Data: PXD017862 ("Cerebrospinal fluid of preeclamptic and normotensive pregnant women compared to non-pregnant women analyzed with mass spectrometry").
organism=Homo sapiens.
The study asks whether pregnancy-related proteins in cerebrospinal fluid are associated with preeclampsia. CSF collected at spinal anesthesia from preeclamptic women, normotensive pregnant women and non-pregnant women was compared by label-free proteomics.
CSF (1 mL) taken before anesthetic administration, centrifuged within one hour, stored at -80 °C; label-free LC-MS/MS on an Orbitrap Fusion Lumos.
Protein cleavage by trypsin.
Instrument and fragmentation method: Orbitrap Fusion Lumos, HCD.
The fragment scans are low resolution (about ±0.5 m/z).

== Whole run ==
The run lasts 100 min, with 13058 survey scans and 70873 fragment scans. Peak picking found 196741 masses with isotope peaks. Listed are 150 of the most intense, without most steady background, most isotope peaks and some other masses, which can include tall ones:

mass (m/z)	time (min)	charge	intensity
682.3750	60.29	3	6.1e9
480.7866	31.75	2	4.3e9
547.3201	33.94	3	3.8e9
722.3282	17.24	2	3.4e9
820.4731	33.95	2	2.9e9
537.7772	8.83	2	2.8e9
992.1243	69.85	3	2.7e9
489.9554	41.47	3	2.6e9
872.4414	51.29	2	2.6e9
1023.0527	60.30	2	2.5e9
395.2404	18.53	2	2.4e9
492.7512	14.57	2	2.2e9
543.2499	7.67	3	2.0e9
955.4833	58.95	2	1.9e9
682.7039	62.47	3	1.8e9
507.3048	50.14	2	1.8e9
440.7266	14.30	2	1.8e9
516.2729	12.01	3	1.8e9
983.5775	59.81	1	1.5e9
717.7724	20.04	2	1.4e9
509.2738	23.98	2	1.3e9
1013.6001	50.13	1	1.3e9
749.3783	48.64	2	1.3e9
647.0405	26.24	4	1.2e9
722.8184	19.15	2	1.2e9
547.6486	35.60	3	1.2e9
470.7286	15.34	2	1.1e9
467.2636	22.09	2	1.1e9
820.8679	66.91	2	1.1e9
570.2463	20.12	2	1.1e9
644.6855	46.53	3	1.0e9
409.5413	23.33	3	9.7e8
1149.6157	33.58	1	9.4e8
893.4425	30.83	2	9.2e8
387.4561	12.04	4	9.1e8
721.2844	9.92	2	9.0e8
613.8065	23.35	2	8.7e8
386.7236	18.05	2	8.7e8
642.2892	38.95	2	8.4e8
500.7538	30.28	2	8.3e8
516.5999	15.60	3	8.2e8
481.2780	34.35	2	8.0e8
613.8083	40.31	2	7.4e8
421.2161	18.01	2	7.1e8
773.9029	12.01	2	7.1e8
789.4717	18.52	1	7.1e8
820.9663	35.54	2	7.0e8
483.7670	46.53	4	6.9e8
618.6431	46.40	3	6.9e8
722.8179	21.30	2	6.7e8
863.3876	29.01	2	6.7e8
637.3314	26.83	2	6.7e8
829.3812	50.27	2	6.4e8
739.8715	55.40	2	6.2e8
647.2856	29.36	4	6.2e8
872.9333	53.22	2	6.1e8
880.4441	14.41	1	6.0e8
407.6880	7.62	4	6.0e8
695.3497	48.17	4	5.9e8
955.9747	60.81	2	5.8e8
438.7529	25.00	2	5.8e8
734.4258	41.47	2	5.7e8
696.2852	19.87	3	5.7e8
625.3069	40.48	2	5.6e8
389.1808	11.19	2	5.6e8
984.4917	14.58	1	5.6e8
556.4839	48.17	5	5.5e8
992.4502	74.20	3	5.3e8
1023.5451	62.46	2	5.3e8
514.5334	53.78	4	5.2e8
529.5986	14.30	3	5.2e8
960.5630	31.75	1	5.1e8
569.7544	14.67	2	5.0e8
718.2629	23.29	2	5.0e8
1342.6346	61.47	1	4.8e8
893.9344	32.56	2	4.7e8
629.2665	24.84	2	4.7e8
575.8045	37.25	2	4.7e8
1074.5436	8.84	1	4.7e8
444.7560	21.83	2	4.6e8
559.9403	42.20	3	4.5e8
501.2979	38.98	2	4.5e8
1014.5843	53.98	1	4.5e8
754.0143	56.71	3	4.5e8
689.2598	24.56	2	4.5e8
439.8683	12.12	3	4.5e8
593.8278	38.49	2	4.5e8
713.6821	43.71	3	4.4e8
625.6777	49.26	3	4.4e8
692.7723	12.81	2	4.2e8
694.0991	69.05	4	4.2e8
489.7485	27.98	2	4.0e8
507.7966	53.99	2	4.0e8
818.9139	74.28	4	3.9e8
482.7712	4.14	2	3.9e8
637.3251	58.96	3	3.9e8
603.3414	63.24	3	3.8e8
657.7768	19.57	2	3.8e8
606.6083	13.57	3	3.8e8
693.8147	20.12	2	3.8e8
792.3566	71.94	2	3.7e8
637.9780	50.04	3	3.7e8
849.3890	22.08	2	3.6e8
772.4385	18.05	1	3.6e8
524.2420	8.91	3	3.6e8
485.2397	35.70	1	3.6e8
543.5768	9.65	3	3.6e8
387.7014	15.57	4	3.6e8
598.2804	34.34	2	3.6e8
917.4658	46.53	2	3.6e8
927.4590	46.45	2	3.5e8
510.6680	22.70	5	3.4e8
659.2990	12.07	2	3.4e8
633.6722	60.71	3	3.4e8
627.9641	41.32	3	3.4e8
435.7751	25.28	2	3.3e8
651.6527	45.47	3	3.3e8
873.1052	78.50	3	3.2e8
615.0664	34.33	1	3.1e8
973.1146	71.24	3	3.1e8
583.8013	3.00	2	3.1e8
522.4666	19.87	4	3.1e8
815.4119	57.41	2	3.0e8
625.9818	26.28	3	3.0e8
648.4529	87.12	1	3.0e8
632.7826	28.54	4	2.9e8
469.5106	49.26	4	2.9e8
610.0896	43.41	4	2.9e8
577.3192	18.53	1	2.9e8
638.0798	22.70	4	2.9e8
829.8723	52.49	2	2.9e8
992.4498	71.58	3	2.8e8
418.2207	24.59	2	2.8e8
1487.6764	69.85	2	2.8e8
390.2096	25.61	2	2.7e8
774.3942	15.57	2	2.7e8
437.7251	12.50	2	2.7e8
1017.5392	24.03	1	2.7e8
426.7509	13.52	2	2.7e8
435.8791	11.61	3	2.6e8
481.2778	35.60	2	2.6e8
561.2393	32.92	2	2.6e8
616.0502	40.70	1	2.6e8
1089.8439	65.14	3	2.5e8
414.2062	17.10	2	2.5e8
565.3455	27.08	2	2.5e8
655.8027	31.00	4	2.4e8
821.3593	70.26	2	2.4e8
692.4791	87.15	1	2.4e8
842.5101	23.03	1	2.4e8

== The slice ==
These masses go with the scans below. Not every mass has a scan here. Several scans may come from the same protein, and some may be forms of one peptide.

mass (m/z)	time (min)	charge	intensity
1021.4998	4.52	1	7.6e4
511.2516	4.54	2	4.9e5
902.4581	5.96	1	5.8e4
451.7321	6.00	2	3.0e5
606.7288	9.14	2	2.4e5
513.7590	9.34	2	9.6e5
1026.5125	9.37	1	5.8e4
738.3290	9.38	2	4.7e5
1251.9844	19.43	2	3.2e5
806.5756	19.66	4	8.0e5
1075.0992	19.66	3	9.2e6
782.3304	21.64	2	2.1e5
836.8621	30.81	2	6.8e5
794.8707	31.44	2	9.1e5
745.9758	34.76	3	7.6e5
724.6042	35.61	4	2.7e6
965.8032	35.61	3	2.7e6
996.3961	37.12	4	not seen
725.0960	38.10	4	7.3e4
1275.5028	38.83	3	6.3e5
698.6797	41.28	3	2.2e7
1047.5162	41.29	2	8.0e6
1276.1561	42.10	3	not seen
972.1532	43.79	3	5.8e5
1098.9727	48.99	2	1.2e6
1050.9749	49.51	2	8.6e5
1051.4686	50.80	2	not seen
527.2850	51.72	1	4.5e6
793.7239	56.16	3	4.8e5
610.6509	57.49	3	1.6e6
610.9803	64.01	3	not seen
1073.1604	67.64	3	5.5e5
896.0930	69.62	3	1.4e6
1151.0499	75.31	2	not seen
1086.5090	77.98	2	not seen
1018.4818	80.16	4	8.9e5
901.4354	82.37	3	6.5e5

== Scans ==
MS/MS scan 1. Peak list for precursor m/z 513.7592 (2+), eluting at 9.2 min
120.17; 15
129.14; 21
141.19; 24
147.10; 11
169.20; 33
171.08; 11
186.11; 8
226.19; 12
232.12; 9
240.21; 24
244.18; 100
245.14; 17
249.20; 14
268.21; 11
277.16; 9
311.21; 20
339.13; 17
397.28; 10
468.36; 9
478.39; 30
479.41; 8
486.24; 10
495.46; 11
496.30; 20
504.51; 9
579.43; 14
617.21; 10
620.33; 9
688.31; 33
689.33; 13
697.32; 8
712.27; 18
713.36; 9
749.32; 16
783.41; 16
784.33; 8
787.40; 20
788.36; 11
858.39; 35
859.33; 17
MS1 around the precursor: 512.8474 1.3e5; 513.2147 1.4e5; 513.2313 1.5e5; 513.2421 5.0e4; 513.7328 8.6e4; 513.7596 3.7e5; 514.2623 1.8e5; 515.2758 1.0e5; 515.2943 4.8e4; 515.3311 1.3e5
Suggested sequence: APAVAEEN(deam)PK
Match confidence: very strong
Alternatives: none in contention
Peak identities:
244.18: y2
858.39: y8
688.31: y6
169.20: b2
478.39: y9^2+
240.21: b3
141.19: a2
129.14: y1-H2O
311.21: a4
787.40: y7
859.33: y8 13C
339.13: b4
783.41: b8
689.33: y6 13C
226.19: y2-H2O
788.36: y7 13C
147.10: y1
617.21: y5
784.33: b8 13C

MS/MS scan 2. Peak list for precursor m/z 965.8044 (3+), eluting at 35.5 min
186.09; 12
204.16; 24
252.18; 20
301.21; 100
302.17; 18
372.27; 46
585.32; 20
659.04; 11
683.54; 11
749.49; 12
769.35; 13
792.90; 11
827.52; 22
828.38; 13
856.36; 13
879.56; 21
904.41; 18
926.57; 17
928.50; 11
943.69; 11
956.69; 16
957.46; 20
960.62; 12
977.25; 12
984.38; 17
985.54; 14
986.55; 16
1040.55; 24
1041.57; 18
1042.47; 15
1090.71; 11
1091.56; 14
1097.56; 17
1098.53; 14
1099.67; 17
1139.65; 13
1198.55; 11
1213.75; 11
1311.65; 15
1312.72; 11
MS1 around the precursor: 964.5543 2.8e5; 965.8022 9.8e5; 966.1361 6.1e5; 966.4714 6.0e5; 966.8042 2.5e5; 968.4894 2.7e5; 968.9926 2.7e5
Suggested sequence: NHKEEMSQLTGQNSGDVNVEINVAPGK
Match confidence: very strong
Alternatives: none in contention
Peak identities:
301.21: y3
372.27: y4
204.16: y2
1040.55: y10
827.52: y8
252.18: b2
585.32: y6
1041.57: y10 13C
1097.56: b9
984.38: b8
1099.67: b20^2+
926.57: y9
956.69: y19^2+
1311.65: y13
1098.53: b9 13C
769.35: b6
856.36: b7
828.38: y8 13C
1139.65: y11
749.49: b13^2+
792.90: b14^2+
928.50: b17^2+
1312.72: y13 13C
1090.71: b20-H2O^2+
1198.55: b10

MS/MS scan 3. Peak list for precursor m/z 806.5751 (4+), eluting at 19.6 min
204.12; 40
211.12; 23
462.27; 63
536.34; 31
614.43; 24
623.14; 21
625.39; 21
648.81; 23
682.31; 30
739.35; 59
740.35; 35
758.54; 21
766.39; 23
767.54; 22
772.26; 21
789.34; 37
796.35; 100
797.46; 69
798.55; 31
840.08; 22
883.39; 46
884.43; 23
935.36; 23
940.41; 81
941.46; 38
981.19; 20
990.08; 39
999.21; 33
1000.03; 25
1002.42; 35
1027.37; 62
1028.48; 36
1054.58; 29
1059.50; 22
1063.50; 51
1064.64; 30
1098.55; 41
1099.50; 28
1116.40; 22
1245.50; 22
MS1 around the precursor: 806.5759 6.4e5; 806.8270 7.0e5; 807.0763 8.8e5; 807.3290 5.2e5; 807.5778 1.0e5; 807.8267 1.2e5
Suggested sequence: GGSGGSHGGGSGFGGESGGSYGGGEEASGSGGGYGGGSGK
Match confidence: strong
Alternatives: none in contention
Peak identities:
796.35: y10
940.41: y12
462.27: y6
1027.37: y13
739.35: y9
1063.50: b26^2+
883.39: y11
1098.55: y14
204.12: y2
990.08: y24^2+
941.46: y12 13C
1028.48: y13 13C
1002.42: b13
740.35: y9 13C
999.21: b25^2+
682.31: y8
1054.58: y25^2+ or b26-H2O^2+
1099.50: y14 13C
614.43: y15^2+ or b16-H2O^2+
935.36: y34-H2O^3+ or y34-NH3^3+
884.43: y11 13C
1245.50: b16
840.08: b21-H2O^2+
1116.40: b15
1059.50: b14
623.14: b16^2+
625.39: y7
758.54: b20-H2O^2+

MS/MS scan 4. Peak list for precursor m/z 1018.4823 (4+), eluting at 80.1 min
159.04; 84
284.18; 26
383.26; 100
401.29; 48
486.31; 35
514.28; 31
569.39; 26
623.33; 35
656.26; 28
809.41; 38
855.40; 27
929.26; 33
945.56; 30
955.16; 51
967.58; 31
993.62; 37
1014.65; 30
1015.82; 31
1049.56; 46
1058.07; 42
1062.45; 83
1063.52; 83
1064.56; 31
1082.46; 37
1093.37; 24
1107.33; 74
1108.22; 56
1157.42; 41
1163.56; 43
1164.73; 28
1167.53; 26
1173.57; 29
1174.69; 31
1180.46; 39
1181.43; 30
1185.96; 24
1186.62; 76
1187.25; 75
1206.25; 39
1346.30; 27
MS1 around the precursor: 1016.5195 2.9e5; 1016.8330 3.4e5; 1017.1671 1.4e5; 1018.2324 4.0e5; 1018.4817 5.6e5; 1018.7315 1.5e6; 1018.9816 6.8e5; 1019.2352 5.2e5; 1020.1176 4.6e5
Suggested sequence: LTWIPGDANNSPITDYVVQFEEDQFQPGVWHDHSK as its M+1 isotope
Match confidence: moderate
Alternatives: LTWIPGDANNSPITDYVVQ(deam)FEEDQFQPGVWHDHSK (very weak)
Peak identities (first sequence):
383.26: b3-H2O
159.04: immonium W
1062.45: y9
1186.62: y31^3+
1107.33: y18^2+
401.29: b3
809.41: y6
993.62: y16^2+
1082.46: b10
486.31: y4
623.33: y5
514.28: b4
1173.57: y10-NH3
1346.30: y22^2+
855.40: y14^2+

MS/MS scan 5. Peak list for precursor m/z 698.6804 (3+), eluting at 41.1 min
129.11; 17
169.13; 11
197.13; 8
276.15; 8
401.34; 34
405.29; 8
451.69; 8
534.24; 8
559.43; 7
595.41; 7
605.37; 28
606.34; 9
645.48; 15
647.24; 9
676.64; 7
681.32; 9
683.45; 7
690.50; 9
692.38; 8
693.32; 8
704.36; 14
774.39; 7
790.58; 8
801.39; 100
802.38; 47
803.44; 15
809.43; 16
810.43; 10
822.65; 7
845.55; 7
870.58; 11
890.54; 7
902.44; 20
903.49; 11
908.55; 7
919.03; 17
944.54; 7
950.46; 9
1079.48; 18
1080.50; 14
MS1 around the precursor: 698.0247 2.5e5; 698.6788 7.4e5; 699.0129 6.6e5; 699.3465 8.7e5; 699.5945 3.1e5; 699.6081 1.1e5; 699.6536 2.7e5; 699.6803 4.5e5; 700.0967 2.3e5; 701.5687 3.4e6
Suggested sequence: AYKSELEEQ(deam)LTPVAEETR
Match confidence: strong
Alternatives: none in contention
Peak identities:
801.39: y7
802.38: y7 13C
401.34: y7^2+
605.37: y5
902.44: y8
1079.48: b9
1080.50: b9 13C
704.36: y6
903.49: y8 13C
950.46: b8
606.34: y5 13C
647.24: b11^2+
276.15: y2
405.29: y3
534.24: y4
451.69: y8^2+
692.38: b6
845.55: b15^2+

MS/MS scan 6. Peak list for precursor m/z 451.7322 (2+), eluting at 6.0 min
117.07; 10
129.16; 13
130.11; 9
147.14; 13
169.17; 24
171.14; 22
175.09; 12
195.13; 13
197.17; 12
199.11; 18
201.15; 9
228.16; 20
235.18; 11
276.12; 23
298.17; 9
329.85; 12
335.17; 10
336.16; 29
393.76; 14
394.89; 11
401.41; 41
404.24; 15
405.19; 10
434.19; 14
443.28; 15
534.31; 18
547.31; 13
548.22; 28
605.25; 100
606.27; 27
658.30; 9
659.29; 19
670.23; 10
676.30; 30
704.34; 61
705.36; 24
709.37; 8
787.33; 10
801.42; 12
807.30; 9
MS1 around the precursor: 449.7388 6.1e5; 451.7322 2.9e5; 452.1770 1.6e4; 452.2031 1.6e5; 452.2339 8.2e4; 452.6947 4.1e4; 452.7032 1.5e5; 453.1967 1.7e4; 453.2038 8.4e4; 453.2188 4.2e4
Compared with scan 5, this peptide measures about 1191.57 Da lighter. Recurring here: that scan's y2, y3, y4, y5, y6, y7 and y7^2+.
Suggested sequence: TPVAEETR
Match confidence: very strong
Alternatives: none in contention
Peak identities:
605.25: y5
704.34: y6
401.41: y7^2+
606.27: y5 13C
705.36: y6 13C
276.12: y2
171.14: a2
199.11: b2
534.31: y4
801.42: y7
175.09: y1
405.19: y3
298.17: b3

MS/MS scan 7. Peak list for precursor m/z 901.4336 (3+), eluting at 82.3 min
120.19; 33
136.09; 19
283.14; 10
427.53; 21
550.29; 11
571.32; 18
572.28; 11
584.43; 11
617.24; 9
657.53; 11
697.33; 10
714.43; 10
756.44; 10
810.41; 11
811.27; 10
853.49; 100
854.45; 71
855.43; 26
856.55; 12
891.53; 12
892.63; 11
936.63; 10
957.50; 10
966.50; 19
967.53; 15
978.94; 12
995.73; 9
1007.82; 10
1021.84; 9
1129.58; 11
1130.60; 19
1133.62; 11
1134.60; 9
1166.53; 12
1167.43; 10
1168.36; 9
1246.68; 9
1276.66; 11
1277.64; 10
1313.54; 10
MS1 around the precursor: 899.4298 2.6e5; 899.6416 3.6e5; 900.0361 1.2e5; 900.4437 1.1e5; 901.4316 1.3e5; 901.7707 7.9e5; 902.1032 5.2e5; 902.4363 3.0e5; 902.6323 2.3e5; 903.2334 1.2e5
Suggested sequence: C(cam)LGN(deam)GNPPPEEFLFYLPGQPEGIR
Match confidence: moderate
Alternatives: C(cam)LGNGN(deam)PPPEEFLFYLPGQPEGIR (very weak)
The peaks do not settle the modification site.
Peak identities (first sequence):
853.49: y8
854.45: y8 13C
120.19: immonium F
136.09: immonium Y
966.50: y9
571.32: y5
967.53: y9 13C
1166.53: b11
1129.58: y10
1276.66: y11
657.53: b12^2+
697.33: b7-NH3
1167.43: b11 13C
1313.54: b12
1277.64: y11 13C
756.44: y7
617.24: b6

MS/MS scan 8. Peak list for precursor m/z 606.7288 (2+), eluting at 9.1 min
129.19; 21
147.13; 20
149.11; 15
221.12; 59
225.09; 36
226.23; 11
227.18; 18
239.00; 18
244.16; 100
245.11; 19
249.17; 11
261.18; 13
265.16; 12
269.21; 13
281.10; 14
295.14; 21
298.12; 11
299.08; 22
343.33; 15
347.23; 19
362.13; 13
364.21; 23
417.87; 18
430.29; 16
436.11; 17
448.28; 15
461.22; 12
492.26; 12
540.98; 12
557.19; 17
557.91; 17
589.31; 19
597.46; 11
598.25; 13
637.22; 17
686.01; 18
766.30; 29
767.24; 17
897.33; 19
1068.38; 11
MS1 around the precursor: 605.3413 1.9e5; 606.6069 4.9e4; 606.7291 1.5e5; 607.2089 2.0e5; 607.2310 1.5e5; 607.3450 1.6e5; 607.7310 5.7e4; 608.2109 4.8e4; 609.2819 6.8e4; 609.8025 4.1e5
Suggested sequence: GSGNMEEECEK
Match confidence: very strong
Alternatives: none in contention
Peak identities:
766.30: y6
299.08: b4-NH3
129.19: y1-H2O
147.13: y1
897.33: y7
767.24: y6 13C
637.22: y5
362.13: y3-NH3
1068.38: y9
298.12: b4-H2O

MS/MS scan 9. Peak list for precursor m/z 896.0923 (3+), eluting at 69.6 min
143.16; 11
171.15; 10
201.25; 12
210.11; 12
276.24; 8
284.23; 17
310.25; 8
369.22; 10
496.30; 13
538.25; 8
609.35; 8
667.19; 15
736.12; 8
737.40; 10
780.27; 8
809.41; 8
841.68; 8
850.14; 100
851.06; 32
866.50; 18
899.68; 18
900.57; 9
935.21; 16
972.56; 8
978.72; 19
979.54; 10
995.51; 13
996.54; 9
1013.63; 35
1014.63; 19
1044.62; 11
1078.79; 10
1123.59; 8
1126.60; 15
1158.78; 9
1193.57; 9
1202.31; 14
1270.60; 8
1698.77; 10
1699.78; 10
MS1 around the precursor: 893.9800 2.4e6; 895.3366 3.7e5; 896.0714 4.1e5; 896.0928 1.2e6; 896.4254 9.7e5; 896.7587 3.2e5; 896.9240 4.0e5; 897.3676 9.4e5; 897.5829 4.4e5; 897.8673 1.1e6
Suggested sequence: GILSC(cam)EASAVPMAEFQWFKEETR
Match confidence: very strong
Alternatives: none in contention
Peak identities:
850.14: y13^2+
978.72: y16^2+
899.68: y14^2+
284.23: b3
935.21: y15^2+
1202.31: y20^2+
995.51: y7
143.16: a2
1078.79: y18^2+
1698.77: y13
171.15: b2
1699.78: y13 13C
996.54: y7 13C
1158.78: y19^2+
809.41: y6
736.12: y11^2+
276.24: y2
1123.59: y8
1270.60: y9

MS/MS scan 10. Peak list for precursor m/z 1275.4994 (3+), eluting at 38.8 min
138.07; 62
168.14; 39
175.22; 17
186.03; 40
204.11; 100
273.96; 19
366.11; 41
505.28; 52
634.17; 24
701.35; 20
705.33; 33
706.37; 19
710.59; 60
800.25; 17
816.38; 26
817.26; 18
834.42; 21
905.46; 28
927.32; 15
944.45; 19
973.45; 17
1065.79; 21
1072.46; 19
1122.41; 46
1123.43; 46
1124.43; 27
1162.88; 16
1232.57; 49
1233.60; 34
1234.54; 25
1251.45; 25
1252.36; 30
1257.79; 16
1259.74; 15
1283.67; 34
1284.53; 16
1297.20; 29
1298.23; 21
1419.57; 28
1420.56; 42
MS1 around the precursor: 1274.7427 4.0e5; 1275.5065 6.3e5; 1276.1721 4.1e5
Suggested sequence: C(cam)PGC(cam)GQGVQAGC(cam)PGGC(cam)VEEEDGGSPAEGC(cam)AEAEGC(cam)LR
Match confidence: strong
Alternatives: none in contention
Peak identities:
710.59: y13^2+
505.28: y4
1232.57: b12
1122.41: y10
1233.60: b12 13C
705.33: y6
1252.36: b25^2+
1297.20: y25^2+
1419.57: y13
905.46: y8
816.38: b8 or y7-H2O
1251.45: y11
634.17: y5
834.42: y7
1072.46: b11
706.37: y6 13C
944.45: b9
175.22: y1
927.32: b9-NH3

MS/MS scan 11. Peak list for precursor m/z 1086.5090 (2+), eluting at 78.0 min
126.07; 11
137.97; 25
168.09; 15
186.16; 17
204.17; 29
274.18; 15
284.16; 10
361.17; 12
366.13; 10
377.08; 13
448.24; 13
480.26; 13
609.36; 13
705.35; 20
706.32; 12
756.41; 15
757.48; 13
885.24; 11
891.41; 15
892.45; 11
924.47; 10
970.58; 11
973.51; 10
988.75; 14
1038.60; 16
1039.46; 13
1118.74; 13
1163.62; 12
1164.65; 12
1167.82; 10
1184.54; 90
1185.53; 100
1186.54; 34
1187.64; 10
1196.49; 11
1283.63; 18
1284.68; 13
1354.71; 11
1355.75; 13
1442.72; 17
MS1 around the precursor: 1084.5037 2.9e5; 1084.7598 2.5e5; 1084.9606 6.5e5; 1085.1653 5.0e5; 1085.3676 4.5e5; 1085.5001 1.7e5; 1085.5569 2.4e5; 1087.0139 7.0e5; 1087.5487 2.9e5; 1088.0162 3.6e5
Against scan 9, the neutral mass is about 514.25 Da lighter. The peaks in common include scan 9's b3. Moved by the same mass: that scan's y8 to 609.36 (y4 here), y9 to 756.41 (y5 here), y13 to 1184.54 (y9 here).
Suggested sequence: GILSC(cam)EASAVPMAEFQ(deam)WFK
Match confidence: strong
Alternatives: none in contention
Peak identities:
1184.54: y9
1283.63: y10
756.41: y5
609.36: y4
1284.68: y10 13C
480.26: y3
970.58: b10-H2O
1354.71: y11
284.16: b3

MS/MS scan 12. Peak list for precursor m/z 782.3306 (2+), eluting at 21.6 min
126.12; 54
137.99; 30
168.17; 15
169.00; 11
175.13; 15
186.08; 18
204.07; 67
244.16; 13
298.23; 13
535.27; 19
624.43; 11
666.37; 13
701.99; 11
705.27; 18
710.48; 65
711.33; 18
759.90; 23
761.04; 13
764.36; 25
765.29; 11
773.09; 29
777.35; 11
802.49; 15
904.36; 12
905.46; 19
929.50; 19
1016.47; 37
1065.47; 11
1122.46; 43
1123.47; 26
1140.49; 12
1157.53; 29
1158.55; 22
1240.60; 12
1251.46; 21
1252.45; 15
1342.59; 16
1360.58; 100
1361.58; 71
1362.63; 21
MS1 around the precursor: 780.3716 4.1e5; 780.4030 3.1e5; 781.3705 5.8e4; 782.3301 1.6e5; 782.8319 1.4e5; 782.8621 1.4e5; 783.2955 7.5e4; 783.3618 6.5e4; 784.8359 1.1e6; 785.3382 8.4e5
Relative to scan 10, the neutral mass is about 2260.83 Da lighter. Recurring here: scan 10's y1, y6, y8, y10, y11 and y13^2+.
Suggested sequence: GSPAEGC(cam)AEAEGC(cam)LR
Match confidence: very strong
Alternatives: none in contention
Peak identities:
710.48: y13^2+
1122.46: y10
773.09: precursor-H2O^2+
1123.47: y10 13C
1251.46: y11
905.46: y8
705.27: y6
175.13: y1
1252.45: y11 13C
1065.47: y9

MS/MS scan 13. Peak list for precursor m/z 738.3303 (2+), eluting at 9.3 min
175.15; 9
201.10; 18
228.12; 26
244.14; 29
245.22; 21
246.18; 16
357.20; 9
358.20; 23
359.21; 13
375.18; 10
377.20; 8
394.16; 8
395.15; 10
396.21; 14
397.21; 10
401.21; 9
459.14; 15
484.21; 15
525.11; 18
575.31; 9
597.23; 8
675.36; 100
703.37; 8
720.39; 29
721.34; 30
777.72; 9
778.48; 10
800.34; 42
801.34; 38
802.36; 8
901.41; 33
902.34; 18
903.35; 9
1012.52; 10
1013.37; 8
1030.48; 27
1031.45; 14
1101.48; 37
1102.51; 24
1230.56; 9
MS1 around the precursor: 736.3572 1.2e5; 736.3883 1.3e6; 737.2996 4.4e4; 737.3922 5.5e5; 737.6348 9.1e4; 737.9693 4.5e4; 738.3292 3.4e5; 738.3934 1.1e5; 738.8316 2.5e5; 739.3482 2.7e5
Suggested sequence: SSAEAQ(deam)TPEDTPNK
Match confidence: moderate
Alternatives: SSAEAQTPEDTPN(deam)K (very weak)
The peaks do not settle the modification site.
Peak identities (first sequence):
800.34: y7
1101.48: y10
901.41: y8
244.14: y2-NH3
1030.48: y9
228.12: b3-H2O
1102.51: y10 13C
358.20: y3
459.14: y4
1031.45: y9 13C
375.18: b4
1012.52: y9-H2O
175.15: b2
1230.56: y11
575.31: b6
357.20: b4-H2O
1013.37: y9-H2O 13C
703.37: y6

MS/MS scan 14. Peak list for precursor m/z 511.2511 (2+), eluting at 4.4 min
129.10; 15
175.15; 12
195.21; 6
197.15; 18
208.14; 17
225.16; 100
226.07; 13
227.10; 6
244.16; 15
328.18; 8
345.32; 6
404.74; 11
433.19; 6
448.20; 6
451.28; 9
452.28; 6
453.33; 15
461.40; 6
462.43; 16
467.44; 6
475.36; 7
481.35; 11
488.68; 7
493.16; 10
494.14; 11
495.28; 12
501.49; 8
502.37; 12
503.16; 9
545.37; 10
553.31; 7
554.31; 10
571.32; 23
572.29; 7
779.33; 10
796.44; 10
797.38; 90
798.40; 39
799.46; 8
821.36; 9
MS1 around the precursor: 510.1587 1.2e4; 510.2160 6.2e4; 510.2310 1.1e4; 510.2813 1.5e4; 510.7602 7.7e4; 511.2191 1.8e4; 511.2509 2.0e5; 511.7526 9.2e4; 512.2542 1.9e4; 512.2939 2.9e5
Suggested sequence: SHPEPQ(deam)TPK
Match confidence: strong
Alternatives: none in contention
Peak identities:
225.16: b2
797.38: y7
798.40: y7 13C
571.32: y5
197.15: a2
244.16: y2
129.10: y1-H2O
502.37: precursor-H2O^2+
554.31: y5-NH3
451.28: b4
328.18: y3-NH3
572.29: y5 13C
553.31: y5-H2O
345.32: y3
433.19: b4-H2O

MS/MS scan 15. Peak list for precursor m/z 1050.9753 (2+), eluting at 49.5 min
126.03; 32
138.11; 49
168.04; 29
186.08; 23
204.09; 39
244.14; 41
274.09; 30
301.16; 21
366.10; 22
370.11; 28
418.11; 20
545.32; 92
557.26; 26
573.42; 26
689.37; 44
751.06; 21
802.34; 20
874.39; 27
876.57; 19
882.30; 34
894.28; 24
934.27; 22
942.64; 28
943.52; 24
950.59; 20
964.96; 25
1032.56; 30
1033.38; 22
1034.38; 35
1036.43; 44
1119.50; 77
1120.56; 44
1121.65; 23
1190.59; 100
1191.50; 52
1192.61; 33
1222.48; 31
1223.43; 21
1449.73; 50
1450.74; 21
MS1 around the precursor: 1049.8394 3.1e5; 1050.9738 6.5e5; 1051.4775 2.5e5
Suggested sequence: DQGSYTC(cam)VASTELDQDLAK
Match confidence: strong
Alternatives: none in contention
Peak identities:
1190.59: y11
1119.50: y10
1191.50: y11 13C
1449.73: y13
689.37: y6
1120.56: y10 13C
244.14: b2
1032.56: y9
370.11: b4-H2O
557.26: y5-NH3
894.28: b8-NH3
1033.38: y9 13C
301.16: b3
1450.74: y13 13C
802.34: y7

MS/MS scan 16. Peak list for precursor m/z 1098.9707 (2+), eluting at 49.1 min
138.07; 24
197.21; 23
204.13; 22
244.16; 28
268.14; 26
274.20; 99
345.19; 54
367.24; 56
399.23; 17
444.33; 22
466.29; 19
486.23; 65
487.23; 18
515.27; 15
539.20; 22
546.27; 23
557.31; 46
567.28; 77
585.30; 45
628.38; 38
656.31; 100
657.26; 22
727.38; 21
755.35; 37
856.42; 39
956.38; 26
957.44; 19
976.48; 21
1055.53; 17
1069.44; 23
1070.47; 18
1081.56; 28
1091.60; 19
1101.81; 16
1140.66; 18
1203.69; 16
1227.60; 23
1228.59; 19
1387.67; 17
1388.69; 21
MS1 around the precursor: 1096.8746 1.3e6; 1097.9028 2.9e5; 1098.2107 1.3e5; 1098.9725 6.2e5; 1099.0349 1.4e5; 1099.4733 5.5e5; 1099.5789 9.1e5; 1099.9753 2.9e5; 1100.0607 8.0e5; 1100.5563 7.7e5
Suggested sequence: DQ(deam)SGEYEC(cam)SALNDVAAPDVR
Match confidence: very weak
Alternatives: DQSGEYEC(cam)SALN(deam)DVAAPDVR (very weak)
The peaks do not settle the modification site.
Peak identities (first sequence):
274.20: y2
486.23: y4
557.31: y5
628.38: y6
956.38: y9
1227.60: y12
1069.44: y10
539.20: y5-H2O
727.38: y7
1228.59: y12 13C
957.44: y9 13C
1140.66: y11
1070.47: y10 13C
487.23: y4 13C
1387.67: y13

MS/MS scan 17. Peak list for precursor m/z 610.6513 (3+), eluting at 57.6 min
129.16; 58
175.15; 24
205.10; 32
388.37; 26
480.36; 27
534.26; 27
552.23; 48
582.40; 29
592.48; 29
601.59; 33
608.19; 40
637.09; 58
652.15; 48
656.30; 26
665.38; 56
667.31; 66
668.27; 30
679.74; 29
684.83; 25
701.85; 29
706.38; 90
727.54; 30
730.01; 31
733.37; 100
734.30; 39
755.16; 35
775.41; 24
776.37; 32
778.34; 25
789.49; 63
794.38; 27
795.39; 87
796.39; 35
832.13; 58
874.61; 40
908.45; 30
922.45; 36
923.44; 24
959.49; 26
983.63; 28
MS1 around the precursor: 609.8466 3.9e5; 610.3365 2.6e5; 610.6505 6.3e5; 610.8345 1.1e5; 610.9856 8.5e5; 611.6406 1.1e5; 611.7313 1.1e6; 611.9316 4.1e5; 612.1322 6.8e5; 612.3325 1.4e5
Suggested sequence: HLDSVLQ(deam)QLQTEVYR
Match confidence: moderate
Alternatives: HLDSVLQQ(deam)LQTEVYR (very weak)
The peaks do not settle the modification site.
Peak identities (first sequence):
733.37: y12^2+
795.39: y6
667.31: y5
665.38: b6
552.23: b5
922.45: b8
796.39: y6 13C
668.27: y5 13C
908.45: y7
582.40: b10^2+
794.38: b7
534.26: b5-H2O
778.34: y6-NH3
923.44: b8 13C
175.15: y1

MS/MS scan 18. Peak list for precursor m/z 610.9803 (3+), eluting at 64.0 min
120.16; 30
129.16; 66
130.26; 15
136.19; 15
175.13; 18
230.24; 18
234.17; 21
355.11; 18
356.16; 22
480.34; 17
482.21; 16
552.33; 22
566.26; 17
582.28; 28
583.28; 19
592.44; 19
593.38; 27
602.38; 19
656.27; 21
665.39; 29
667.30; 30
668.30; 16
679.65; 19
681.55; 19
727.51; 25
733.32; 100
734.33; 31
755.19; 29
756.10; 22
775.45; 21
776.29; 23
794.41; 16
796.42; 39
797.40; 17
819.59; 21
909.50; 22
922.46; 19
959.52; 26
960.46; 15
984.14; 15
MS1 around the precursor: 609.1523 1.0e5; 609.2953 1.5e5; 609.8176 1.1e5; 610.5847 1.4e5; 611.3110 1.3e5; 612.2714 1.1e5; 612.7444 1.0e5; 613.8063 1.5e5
Suggested sequence: HLDSVLQ(deam)QLQ(deam)TEVYR
Match confidence: strong
Alternatives: HLDSVLQQ(deam)LQ(deam)TEVYR (very weak)
The peaks do not settle the modification site.
Peak identities (first sequence):
733.32: y12^2+
796.42: y6
667.30: y5
665.39: b6
552.33: b5
909.50: y7
922.46: b8
175.13: y1
797.40: y6 13C
566.26: y4
794.41: b7
668.30: y5 13C
136.19: immonium Y

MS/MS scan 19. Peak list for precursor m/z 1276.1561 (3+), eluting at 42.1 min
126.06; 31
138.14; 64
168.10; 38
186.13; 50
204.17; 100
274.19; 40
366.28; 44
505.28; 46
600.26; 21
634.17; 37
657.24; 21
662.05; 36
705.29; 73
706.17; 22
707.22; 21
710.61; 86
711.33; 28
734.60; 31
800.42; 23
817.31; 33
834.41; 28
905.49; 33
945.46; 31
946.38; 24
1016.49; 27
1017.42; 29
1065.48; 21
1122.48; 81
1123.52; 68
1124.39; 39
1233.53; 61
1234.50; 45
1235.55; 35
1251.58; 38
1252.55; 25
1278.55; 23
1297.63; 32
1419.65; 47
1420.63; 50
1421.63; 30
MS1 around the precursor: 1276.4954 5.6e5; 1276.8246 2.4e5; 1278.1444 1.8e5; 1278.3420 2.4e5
Suggested sequence: C(cam)PGC(cam)GQ(deam)GVQAGC(cam)PGGC(cam)VEEEDGGSPAEGC(cam)AEAEGC(cam)LR as its M+1 isotope
Match confidence: weak
Alternatives: C(cam)PGC(cam)GQ(deam)GVQ(deam)AGC(cam)PGGC(cam)VEEEDGGSPAEGC(cam)AEAEGC(cam)LR (very weak); C(cam)PGC(cam)GQGVQ(deam)AGC(cam)PGGC(cam)VEEEDGGSPAEGC(cam)AEAEGC(cam)LR as its M+1 isotope (very weak)
Either deamidation, or the instrument picked a heavier isotope.
Peak identities (first sequence):
710.61: y13^2+
1122.48: y10
705.29: y6
1123.52: y10 13C
1233.53: b12
1420.63: y13 13C
1419.65: y13
505.28: y4
1234.50: b12 13C
1251.58: y11
634.17: y5
662.05: y12^2+
817.31: b8
905.49: y8
945.46: b9
834.41: y7
1016.49: b10
946.38: b9 13C
800.42: b8-NH3
706.17: y6 13C
1065.48: y9

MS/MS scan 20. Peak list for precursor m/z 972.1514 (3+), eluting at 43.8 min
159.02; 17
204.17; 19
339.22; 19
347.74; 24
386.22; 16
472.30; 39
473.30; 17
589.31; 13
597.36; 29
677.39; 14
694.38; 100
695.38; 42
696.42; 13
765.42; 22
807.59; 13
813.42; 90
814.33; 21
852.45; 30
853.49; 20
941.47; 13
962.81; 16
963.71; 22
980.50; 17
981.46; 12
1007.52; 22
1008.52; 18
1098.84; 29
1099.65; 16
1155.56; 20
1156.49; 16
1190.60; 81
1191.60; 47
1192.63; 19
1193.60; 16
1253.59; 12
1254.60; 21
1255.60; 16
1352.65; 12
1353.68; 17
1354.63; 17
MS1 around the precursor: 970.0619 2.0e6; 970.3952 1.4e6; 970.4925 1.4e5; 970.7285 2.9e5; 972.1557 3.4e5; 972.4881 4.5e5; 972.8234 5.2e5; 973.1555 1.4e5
Suggested sequence: ANGNPKPTVQWMVNGEPLQSAPPNPNR as its M+1 isotope
Match confidence: moderate
Alternatives: ANGNPKPTVQWMVN(deam)GEPLQSAPPNPNR (very weak)
Peak identities (first sequence):
694.38: y6
1190.60: y11
1191.60: y11 13C
695.38: y6 13C
852.45: y8
597.36: y5
347.74: y6^2+
765.42: y7
1007.52: b10
853.49: y8 13C
339.22: b4-H2O
159.02: immonium W
980.50: y9
386.22: y3
677.39: y6-NH3
981.46: y9 13C

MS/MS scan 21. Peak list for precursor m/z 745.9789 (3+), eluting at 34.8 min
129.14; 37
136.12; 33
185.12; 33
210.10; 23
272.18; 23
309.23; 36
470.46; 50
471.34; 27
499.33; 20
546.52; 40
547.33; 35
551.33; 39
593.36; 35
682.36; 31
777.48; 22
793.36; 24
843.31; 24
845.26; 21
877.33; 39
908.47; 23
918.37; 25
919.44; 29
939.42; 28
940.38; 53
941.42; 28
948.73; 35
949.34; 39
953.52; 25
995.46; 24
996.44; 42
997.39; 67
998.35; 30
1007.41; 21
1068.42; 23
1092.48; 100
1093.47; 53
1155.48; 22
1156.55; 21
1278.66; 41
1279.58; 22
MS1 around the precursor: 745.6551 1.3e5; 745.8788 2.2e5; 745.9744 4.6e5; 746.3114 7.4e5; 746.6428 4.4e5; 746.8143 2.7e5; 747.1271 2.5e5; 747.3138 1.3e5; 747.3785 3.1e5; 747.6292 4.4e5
Suggested sequence: KEDSC(cam)QLGYSAGPC(cam)MGMTSR as its M+1 isotope
Match confidence: very weak
Alternatives: KEDSC(cam)Q(deam)LGYSAGPC(cam)MGMTSR (very weak)
Either deamidation, or the instrument picked a heavier isotope.
Peak identities (first sequence):
470.46: y8^2+
996.44: y9
551.33: y5
136.12: immonium Y
682.36: y6
939.42: y8
918.37: b8
843.31: b7-H2O or b15^2+
777.48: b14^2+

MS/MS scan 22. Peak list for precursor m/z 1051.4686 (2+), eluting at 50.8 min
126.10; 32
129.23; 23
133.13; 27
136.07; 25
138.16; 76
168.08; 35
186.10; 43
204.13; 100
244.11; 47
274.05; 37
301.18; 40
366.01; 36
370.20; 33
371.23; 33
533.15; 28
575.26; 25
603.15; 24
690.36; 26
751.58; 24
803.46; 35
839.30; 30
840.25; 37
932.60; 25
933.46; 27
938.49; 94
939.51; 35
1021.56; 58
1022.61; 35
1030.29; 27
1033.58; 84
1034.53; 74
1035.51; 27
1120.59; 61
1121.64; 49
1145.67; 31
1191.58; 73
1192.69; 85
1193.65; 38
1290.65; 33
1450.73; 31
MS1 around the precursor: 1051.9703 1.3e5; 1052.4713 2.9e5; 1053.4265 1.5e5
Suggested sequence: DQGSYTC(cam)VASTELDQ(deam)DLAK
Match confidence: strong
Alternatives: none in contention
Peak identities:
1033.58: y9
1191.58: y11
1120.59: y10
1121.64: y10 13C
244.11: b2
301.18: b3
803.46: y7
1290.65: y12
370.20: b4-H2O
371.23: b4-NH3
1450.73: y13
533.15: b5-H2O
690.36: y6
136.07: immonium Y
575.26: y5
932.60: y8
129.23: y1-H2O

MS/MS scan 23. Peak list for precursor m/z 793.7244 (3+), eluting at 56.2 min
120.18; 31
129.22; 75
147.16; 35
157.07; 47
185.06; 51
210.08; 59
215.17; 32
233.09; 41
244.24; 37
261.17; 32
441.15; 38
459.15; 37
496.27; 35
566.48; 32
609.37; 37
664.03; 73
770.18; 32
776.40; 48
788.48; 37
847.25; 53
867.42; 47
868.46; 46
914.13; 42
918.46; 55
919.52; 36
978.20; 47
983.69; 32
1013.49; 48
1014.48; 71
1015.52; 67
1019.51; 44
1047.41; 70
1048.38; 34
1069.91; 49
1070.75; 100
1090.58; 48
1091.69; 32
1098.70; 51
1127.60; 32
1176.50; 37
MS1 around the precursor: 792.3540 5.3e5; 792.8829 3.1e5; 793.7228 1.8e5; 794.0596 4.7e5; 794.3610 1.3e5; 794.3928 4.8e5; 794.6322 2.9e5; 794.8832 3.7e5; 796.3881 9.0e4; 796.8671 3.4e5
Suggested sequence: LASYLDKVQ(deam)ALEEANN(deam)DLENK
Match confidence: weak
Alternatives: LASYLDKVQ(deam)ALEEAN(deam)NDLENK (very weak); LASYLDKVQ(deam)ALEEANNDLEN(deam)K (very weak)
The peaks do not settle the modification site.
Peak identities (first sequence):
1047.41: y9
918.46: y8
847.25: y7
185.06: b2
1090.58: b10
157.07: a2
1019.51: b9
1176.50: y10
919.52: y8 13C
147.16: y1
1048.38: y9 13C
1091.69: b10 13C
261.17: y2

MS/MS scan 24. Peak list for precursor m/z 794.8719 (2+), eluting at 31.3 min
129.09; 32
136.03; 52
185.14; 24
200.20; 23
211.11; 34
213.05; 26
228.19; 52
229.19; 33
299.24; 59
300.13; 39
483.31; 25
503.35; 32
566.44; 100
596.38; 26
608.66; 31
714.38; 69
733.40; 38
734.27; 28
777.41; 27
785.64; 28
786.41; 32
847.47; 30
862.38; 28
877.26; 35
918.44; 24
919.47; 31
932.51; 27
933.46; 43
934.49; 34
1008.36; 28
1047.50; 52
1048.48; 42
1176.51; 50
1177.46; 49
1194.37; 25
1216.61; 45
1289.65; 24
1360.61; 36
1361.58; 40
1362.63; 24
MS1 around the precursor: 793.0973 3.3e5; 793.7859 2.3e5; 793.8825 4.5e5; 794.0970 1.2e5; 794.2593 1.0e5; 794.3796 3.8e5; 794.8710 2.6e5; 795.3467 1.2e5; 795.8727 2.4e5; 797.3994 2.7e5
Suggested sequence: VQ(deam)ALEEANN(deam)DLENK
Match confidence: weak
Alternatives: VQALEEAN(deam)N(deam)DLENK (very weak); VQ(deam)ALEEAN(deam)NDLENK (very weak)
The peaks do not settle the modification site.
Peak identities (first sequence):
1047.50: y9
1176.51: y10
1048.48: y9 13C
733.40: y6
1360.61: y12
211.11: b2-H2O
129.09: y1-H2O
503.35: y4
847.47: y7
785.64: precursor-H2O^2+
918.44: y8
1289.65: y11

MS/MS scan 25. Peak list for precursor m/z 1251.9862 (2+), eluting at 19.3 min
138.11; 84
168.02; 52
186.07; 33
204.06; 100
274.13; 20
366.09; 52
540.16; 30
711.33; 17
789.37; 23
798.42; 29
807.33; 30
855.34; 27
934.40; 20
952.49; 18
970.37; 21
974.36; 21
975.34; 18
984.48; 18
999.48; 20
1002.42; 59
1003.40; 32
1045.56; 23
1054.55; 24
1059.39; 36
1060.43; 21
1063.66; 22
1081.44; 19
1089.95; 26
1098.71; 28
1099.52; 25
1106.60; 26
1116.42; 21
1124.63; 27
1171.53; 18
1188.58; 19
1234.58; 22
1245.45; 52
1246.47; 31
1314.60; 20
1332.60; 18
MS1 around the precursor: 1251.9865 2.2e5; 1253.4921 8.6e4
Compared with scan 3, this peptide measures about 720.31 Da lighter. Recurring here: that scan's b13, b14, b15, b16 and b26^2+.
Suggested sequence: GGSGGSHGGGSGFGGESGGSYGGGEEASGSG
Match confidence: strong
Alternatives: none in contention
Peak identities:
1002.42: b13
1245.45: b16
1059.39: b14
1003.40: b13 13C
1246.47: b16 13C
807.33: y10
540.16: b7
798.42: b11
855.34: b12
789.37: y10-H2O
1063.66: b26^2+
970.37: y11
1060.43: b14 13C
1116.42: b15
974.36: a13
1314.60: b17-H2O
934.40: b24^2+
1332.60: b17
1171.53: y14
984.48: b13-H2O
711.33: b10

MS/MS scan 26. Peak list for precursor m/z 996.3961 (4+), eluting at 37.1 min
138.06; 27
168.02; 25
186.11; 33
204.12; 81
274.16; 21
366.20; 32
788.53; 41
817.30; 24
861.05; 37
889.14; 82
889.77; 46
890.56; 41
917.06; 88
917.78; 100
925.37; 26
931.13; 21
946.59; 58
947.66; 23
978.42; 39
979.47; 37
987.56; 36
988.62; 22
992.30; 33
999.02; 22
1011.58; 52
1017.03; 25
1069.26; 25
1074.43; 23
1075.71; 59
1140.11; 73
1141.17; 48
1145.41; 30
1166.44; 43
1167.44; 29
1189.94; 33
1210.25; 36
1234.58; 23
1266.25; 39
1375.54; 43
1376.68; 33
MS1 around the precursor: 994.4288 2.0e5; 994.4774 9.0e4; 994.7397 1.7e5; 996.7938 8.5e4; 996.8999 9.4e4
Suggested sequence: C(cam)PGC(cam)GQ(deam)GVQAGC(cam)PGGC(cam)VEEEDGGSPAEGC(cam)AEAEGC(cam)LRR as its M+1 isotope
Match confidence: weak
Alternatives: C(cam)PGC(cam)GQGVQ(deam)AGC(cam)PGGC(cam)VEEEDGGSPAEGC(cam)AEAEGC(cam)LRR as its M+1 isotope (very weak)
Peak identities (first sequence):
917.06: y26^3+ or b18^2+
889.14: y17^2+
1140.11: y21^2+
1075.71: y20^2+
946.59: y18^2+
1375.54: y26^2+
788.53: y14^2+
1189.94: y22^2+
817.30: b8

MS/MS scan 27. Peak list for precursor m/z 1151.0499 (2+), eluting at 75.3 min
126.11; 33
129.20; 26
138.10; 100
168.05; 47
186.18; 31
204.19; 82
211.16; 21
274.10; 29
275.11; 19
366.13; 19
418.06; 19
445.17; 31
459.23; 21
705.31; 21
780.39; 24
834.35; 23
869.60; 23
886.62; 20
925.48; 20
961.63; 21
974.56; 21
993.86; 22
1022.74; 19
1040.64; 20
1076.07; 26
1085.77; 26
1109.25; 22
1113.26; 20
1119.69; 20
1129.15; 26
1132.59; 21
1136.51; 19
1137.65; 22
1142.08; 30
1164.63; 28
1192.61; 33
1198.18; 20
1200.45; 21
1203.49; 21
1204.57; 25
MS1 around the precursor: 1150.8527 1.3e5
Suggested sequence: SDLEMQ(deam)YETLQ(deam)EELMALKK
Match confidence: weak
Alternatives: none in contention
Peak identities:
445.17: b4
1142.08: precursor-H2O^2+
129.20: y1-H2O
993.86: y16^2+
961.63: y8
705.31: b6
459.23: y4
1203.49: y10

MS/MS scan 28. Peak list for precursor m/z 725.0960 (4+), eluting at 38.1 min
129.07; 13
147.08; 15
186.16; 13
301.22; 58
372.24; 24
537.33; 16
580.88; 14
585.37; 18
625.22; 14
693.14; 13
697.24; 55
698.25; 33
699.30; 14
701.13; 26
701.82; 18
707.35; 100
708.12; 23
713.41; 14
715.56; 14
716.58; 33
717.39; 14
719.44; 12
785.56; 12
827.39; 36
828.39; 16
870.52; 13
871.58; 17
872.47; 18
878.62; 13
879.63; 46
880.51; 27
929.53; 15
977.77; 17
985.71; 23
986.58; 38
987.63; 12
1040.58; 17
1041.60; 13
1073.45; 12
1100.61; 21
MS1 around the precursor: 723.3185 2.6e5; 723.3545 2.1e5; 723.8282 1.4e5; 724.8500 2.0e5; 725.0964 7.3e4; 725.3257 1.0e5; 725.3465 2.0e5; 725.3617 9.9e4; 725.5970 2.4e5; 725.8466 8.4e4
Suggested sequence: NHKEEMSQ(deam)LTGQ(deam)NSGDVNVEINVAPGK
Match confidence: very weak
Alternatives: N(deam)HKEEMSQLTGQ(deam)NSGDVNVEINVAPGK (very weak); NHKEEMSQ(deam)LTGQN(deam)SGDVNVEINVAPGK (very weak); N(deam)HKEEMSQ(deam)LTGQNSGDVNVEINVAPGK (very weak)
The peaks do not settle the modification site.
Peak identities (first sequence):
301.22: y3
879.63: b16^2+
986.58: b18^2+
827.39: y8
372.24: y4
1100.61: b20^2+
585.37: y6
1040.58: y10
147.08: y1
929.53: b17^2+
186.16: y2-H2O
1041.60: y10 13C
129.07: y1-H2O

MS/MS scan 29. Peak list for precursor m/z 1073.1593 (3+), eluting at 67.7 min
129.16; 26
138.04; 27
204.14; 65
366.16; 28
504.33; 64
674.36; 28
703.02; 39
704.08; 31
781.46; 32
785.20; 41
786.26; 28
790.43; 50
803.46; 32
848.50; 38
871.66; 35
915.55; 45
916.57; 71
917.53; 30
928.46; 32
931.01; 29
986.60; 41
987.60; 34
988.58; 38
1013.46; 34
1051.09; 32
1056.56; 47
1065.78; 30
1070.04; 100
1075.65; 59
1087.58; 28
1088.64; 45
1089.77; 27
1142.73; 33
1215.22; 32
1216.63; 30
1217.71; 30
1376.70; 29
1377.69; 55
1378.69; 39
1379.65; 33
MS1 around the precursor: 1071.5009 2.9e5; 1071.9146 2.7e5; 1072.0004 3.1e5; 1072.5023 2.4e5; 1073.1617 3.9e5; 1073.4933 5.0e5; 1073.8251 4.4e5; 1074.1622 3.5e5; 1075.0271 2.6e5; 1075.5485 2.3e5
Suggested sequence: SSPSFSSLHYQDAGNYVC(cam)ETALQ(deam)EVEGLK
Match confidence: weak
Alternatives: SSPSFSSLHYQDAGN(deam)YVC(cam)ETALQEVEGLK (very weak); SSPSFSSLHYQ(deam)DAGNYVC(cam)ETALQEVEGLK (very weak)
The peaks do not settle the modification site.
Peak identities (first sequence):
916.57: y8
1377.69: y12
1056.56: b19-H2O^2+
1088.64: y10
1378.69: y12 13C
871.66: b16^2+
987.60: y9
1142.73: b21-H2O^2+
803.46: y7
1065.78: b19^2+
917.53: y8 13C
1217.71: y11
674.36: y6
1089.77: y10 13C
129.16: y1-H2O

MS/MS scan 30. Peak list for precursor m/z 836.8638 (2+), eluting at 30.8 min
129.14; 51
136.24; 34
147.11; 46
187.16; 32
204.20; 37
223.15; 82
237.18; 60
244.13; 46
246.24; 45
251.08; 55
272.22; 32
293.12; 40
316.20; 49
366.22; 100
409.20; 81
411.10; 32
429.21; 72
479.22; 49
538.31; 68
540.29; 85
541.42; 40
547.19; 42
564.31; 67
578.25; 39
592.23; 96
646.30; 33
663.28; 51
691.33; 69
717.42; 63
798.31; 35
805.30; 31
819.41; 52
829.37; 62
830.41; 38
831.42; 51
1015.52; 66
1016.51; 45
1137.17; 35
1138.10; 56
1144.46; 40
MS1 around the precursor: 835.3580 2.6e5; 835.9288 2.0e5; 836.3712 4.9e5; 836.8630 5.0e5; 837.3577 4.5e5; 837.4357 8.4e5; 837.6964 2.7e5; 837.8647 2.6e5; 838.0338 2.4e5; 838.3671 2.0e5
Suggested sequence: SYDYQ(deam)SVC(cam)EPGAAPK
Match confidence: strong
Alternatives: none in contention
Peak identities:
366.22: b3
540.29: y6
223.15: a2
1015.52: y10
829.37: y8
251.08: b2
147.11: y1
244.13: y2
1016.51: y10 13C
541.42: y6 13C
1144.46: y11
830.41: y8 13C
136.24: immonium Y

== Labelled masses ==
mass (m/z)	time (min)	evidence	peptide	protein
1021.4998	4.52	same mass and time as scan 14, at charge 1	SHPEPQ(deam)TPK	TGOLN2
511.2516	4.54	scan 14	SHPEPQ(deam)TPK	TGOLN2
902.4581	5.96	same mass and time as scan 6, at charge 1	TPVAEETR	APOE
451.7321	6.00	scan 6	TPVAEETR	APOE
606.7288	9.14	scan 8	GSGNMEEECEK	GFRA2
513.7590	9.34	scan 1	APAVAEEN(deam)PK	IGFBP6
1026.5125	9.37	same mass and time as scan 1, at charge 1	APAVAEEN(deam)PK	IGFBP6
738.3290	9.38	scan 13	SSAEAQ(deam)TPEDTPNK (site uncertain)	TGOLN2
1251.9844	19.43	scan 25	GGSGGSHGGGSGFGGESGGSYGGGEEASGSG	KRT9 (or a close relative), a contaminant
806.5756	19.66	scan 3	GGSGGSHGGGSGFGGESGGSYGGGEEASGSGGGYGGGSGK	KRT9 (or a close relative), a contaminant
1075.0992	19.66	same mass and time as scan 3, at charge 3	GGSGGSHGGGSGFGGESGGSYGGGEEASGSGGGYGGGSGK	KRT9 (or a close relative), a contaminant
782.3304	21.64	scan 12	GSPAEGC(cam)AEAEGC(cam)LR	IGFBP6
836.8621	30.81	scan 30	SYDYQ(deam)SVC(cam)EPGAAPK	CACNA2D1
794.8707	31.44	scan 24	VQ(deam)ALEEANN(deam)DLENK (only a guess)	KRT9 (or a close relative), a contaminant, if the peptide is right
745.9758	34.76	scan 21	KEDSC(cam)QLGYSAGPC(cam)MGMTSR as its M+1 isotope (only a guess)	AMBP, if the peptide is right
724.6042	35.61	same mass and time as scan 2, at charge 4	NHKEEMSQLTGQNSGDVNVEINVAPGK	KRT9 (or a close relative), a contaminant
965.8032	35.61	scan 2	NHKEEMSQLTGQNSGDVNVEINVAPGK	KRT9 (or a close relative), a contaminant
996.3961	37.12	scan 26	C(cam)PGC(cam)GQ(deam)GVQAGC(cam)PGGC(cam)VEEEDGGSPAEGC(cam)AEAEGC(cam)LRR as its M+1 isotope (only a guess)	IGFBP6, if the peptide is right
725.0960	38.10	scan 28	NHKEEMSQ(deam)LTGQ(deam)NSGDVNVEINVAPGK (only a guess)	KRT9 (or a close relative), a contaminant, if the peptide is right
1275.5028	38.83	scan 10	C(cam)PGC(cam)GQGVQAGC(cam)PGGC(cam)VEEEDGGSPAEGC(cam)AEAEGC(cam)LR	IGFBP6
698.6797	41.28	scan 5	AYKSELEEQ(deam)LTPVAEETR	APOE
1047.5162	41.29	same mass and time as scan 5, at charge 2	AYKSELEEQ(deam)LTPVAEETR	APOE
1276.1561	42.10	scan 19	C(cam)PGC(cam)GQ(deam)GVQAGC(cam)PGGC(cam)VEEEDGGSPAEGC(cam)AEAEGC(cam)LR as its M+1 isotope (uncertain)	IGFBP6
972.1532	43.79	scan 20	ANGNPKPTVQWMVNGEPLQSAPPNPNR as its M+1 isotope (modification uncertain)	NFASC
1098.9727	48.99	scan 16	DQ(deam)SGEYEC(cam)SALNDVAAPDVR (only a guess)	OPCML, if the peptide is right
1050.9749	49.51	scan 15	DQGSYTC(cam)VASTELDQDLAK	NFASC
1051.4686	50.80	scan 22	DQGSYTC(cam)VASTELDQ(deam)DLAK	NFASC
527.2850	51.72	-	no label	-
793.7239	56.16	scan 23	LASYLDKVQ(deam)ALEEANN(deam)DLENK (site uncertain)	KRT9 (or a close relative), a contaminant
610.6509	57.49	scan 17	HLDSVLQ(deam)QLQTEVYR (site uncertain)	IGFBP6
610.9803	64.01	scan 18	HLDSVLQ(deam)QLQ(deam)TEVYR (site uncertain)	IGFBP6
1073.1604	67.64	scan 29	SSPSFSSLHYQDAGNYVC(cam)ETALQ(deam)EVEGLK (uncertain)	ALCAM, if the peptide is right
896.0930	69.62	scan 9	GILSC(cam)EASAVPMAEFQWFKEETR	OPCML
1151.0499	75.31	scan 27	SDLEMQ(deam)YETLQ(deam)EELMALKK (uncertain)	KRT9 (or a close relative), a contaminant, if the peptide is right
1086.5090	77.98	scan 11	GILSC(cam)EASAVPMAEFQ(deam)WFK	OPCML
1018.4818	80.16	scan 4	LTWIPGDANNSPITDYVVQFEEDQFQPGVWHDHSK as its M+1 isotope (modification uncertain)	NFASC
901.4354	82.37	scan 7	C(cam)LGN(deam)GNPPPEEFLFYLPGQPEGIR (site uncertain)	ALCAM

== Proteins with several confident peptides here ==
- Scans 1, 10, 12, 17, 18 and 19: 4 peptides of Insulin-like growth factor-binding protein 6 (IGFBP6, P24592). These scans cover residues 29-65, 109-118 and 166-180 of its 240 residues. Scan 26 may belong here too.
- Scans 2, 3, 23 and 25: 4 peptides of Keratin, type I cytoskeletal 9 (KRT9, P35527), a common contaminant. These scans cover residues 164-184, 291-317 and 580-619 of its 623 residues. Scans 24, 27 and 28 may belong here too.
- Scans 4, 15, 20 and 22: 3 peptides of Neurofascin (NFASC, O94856). These scans cover residues 360-386, 586-604 and 646-680 of its 1347 residues.
- Scans 5 and 6: 2 peptides of Apolipoprotein E (APOE, P02649). These scans cover residues 91-108 of its 317 residues.
- Scans 9 and 11: 2 peptides of Opioid-binding protein/cell adhesion molecule (OPCML, Q14982). These scans cover residues 240-262 of its 345 residues. Scan 16 may belong here too.
- Scans 13 and 14: 2 peptides of Trans-Golgi network integral membrane protein 2 (TGOLN2, O43493). These scans cover residues 56-64 and 70-83 of its 437 residues.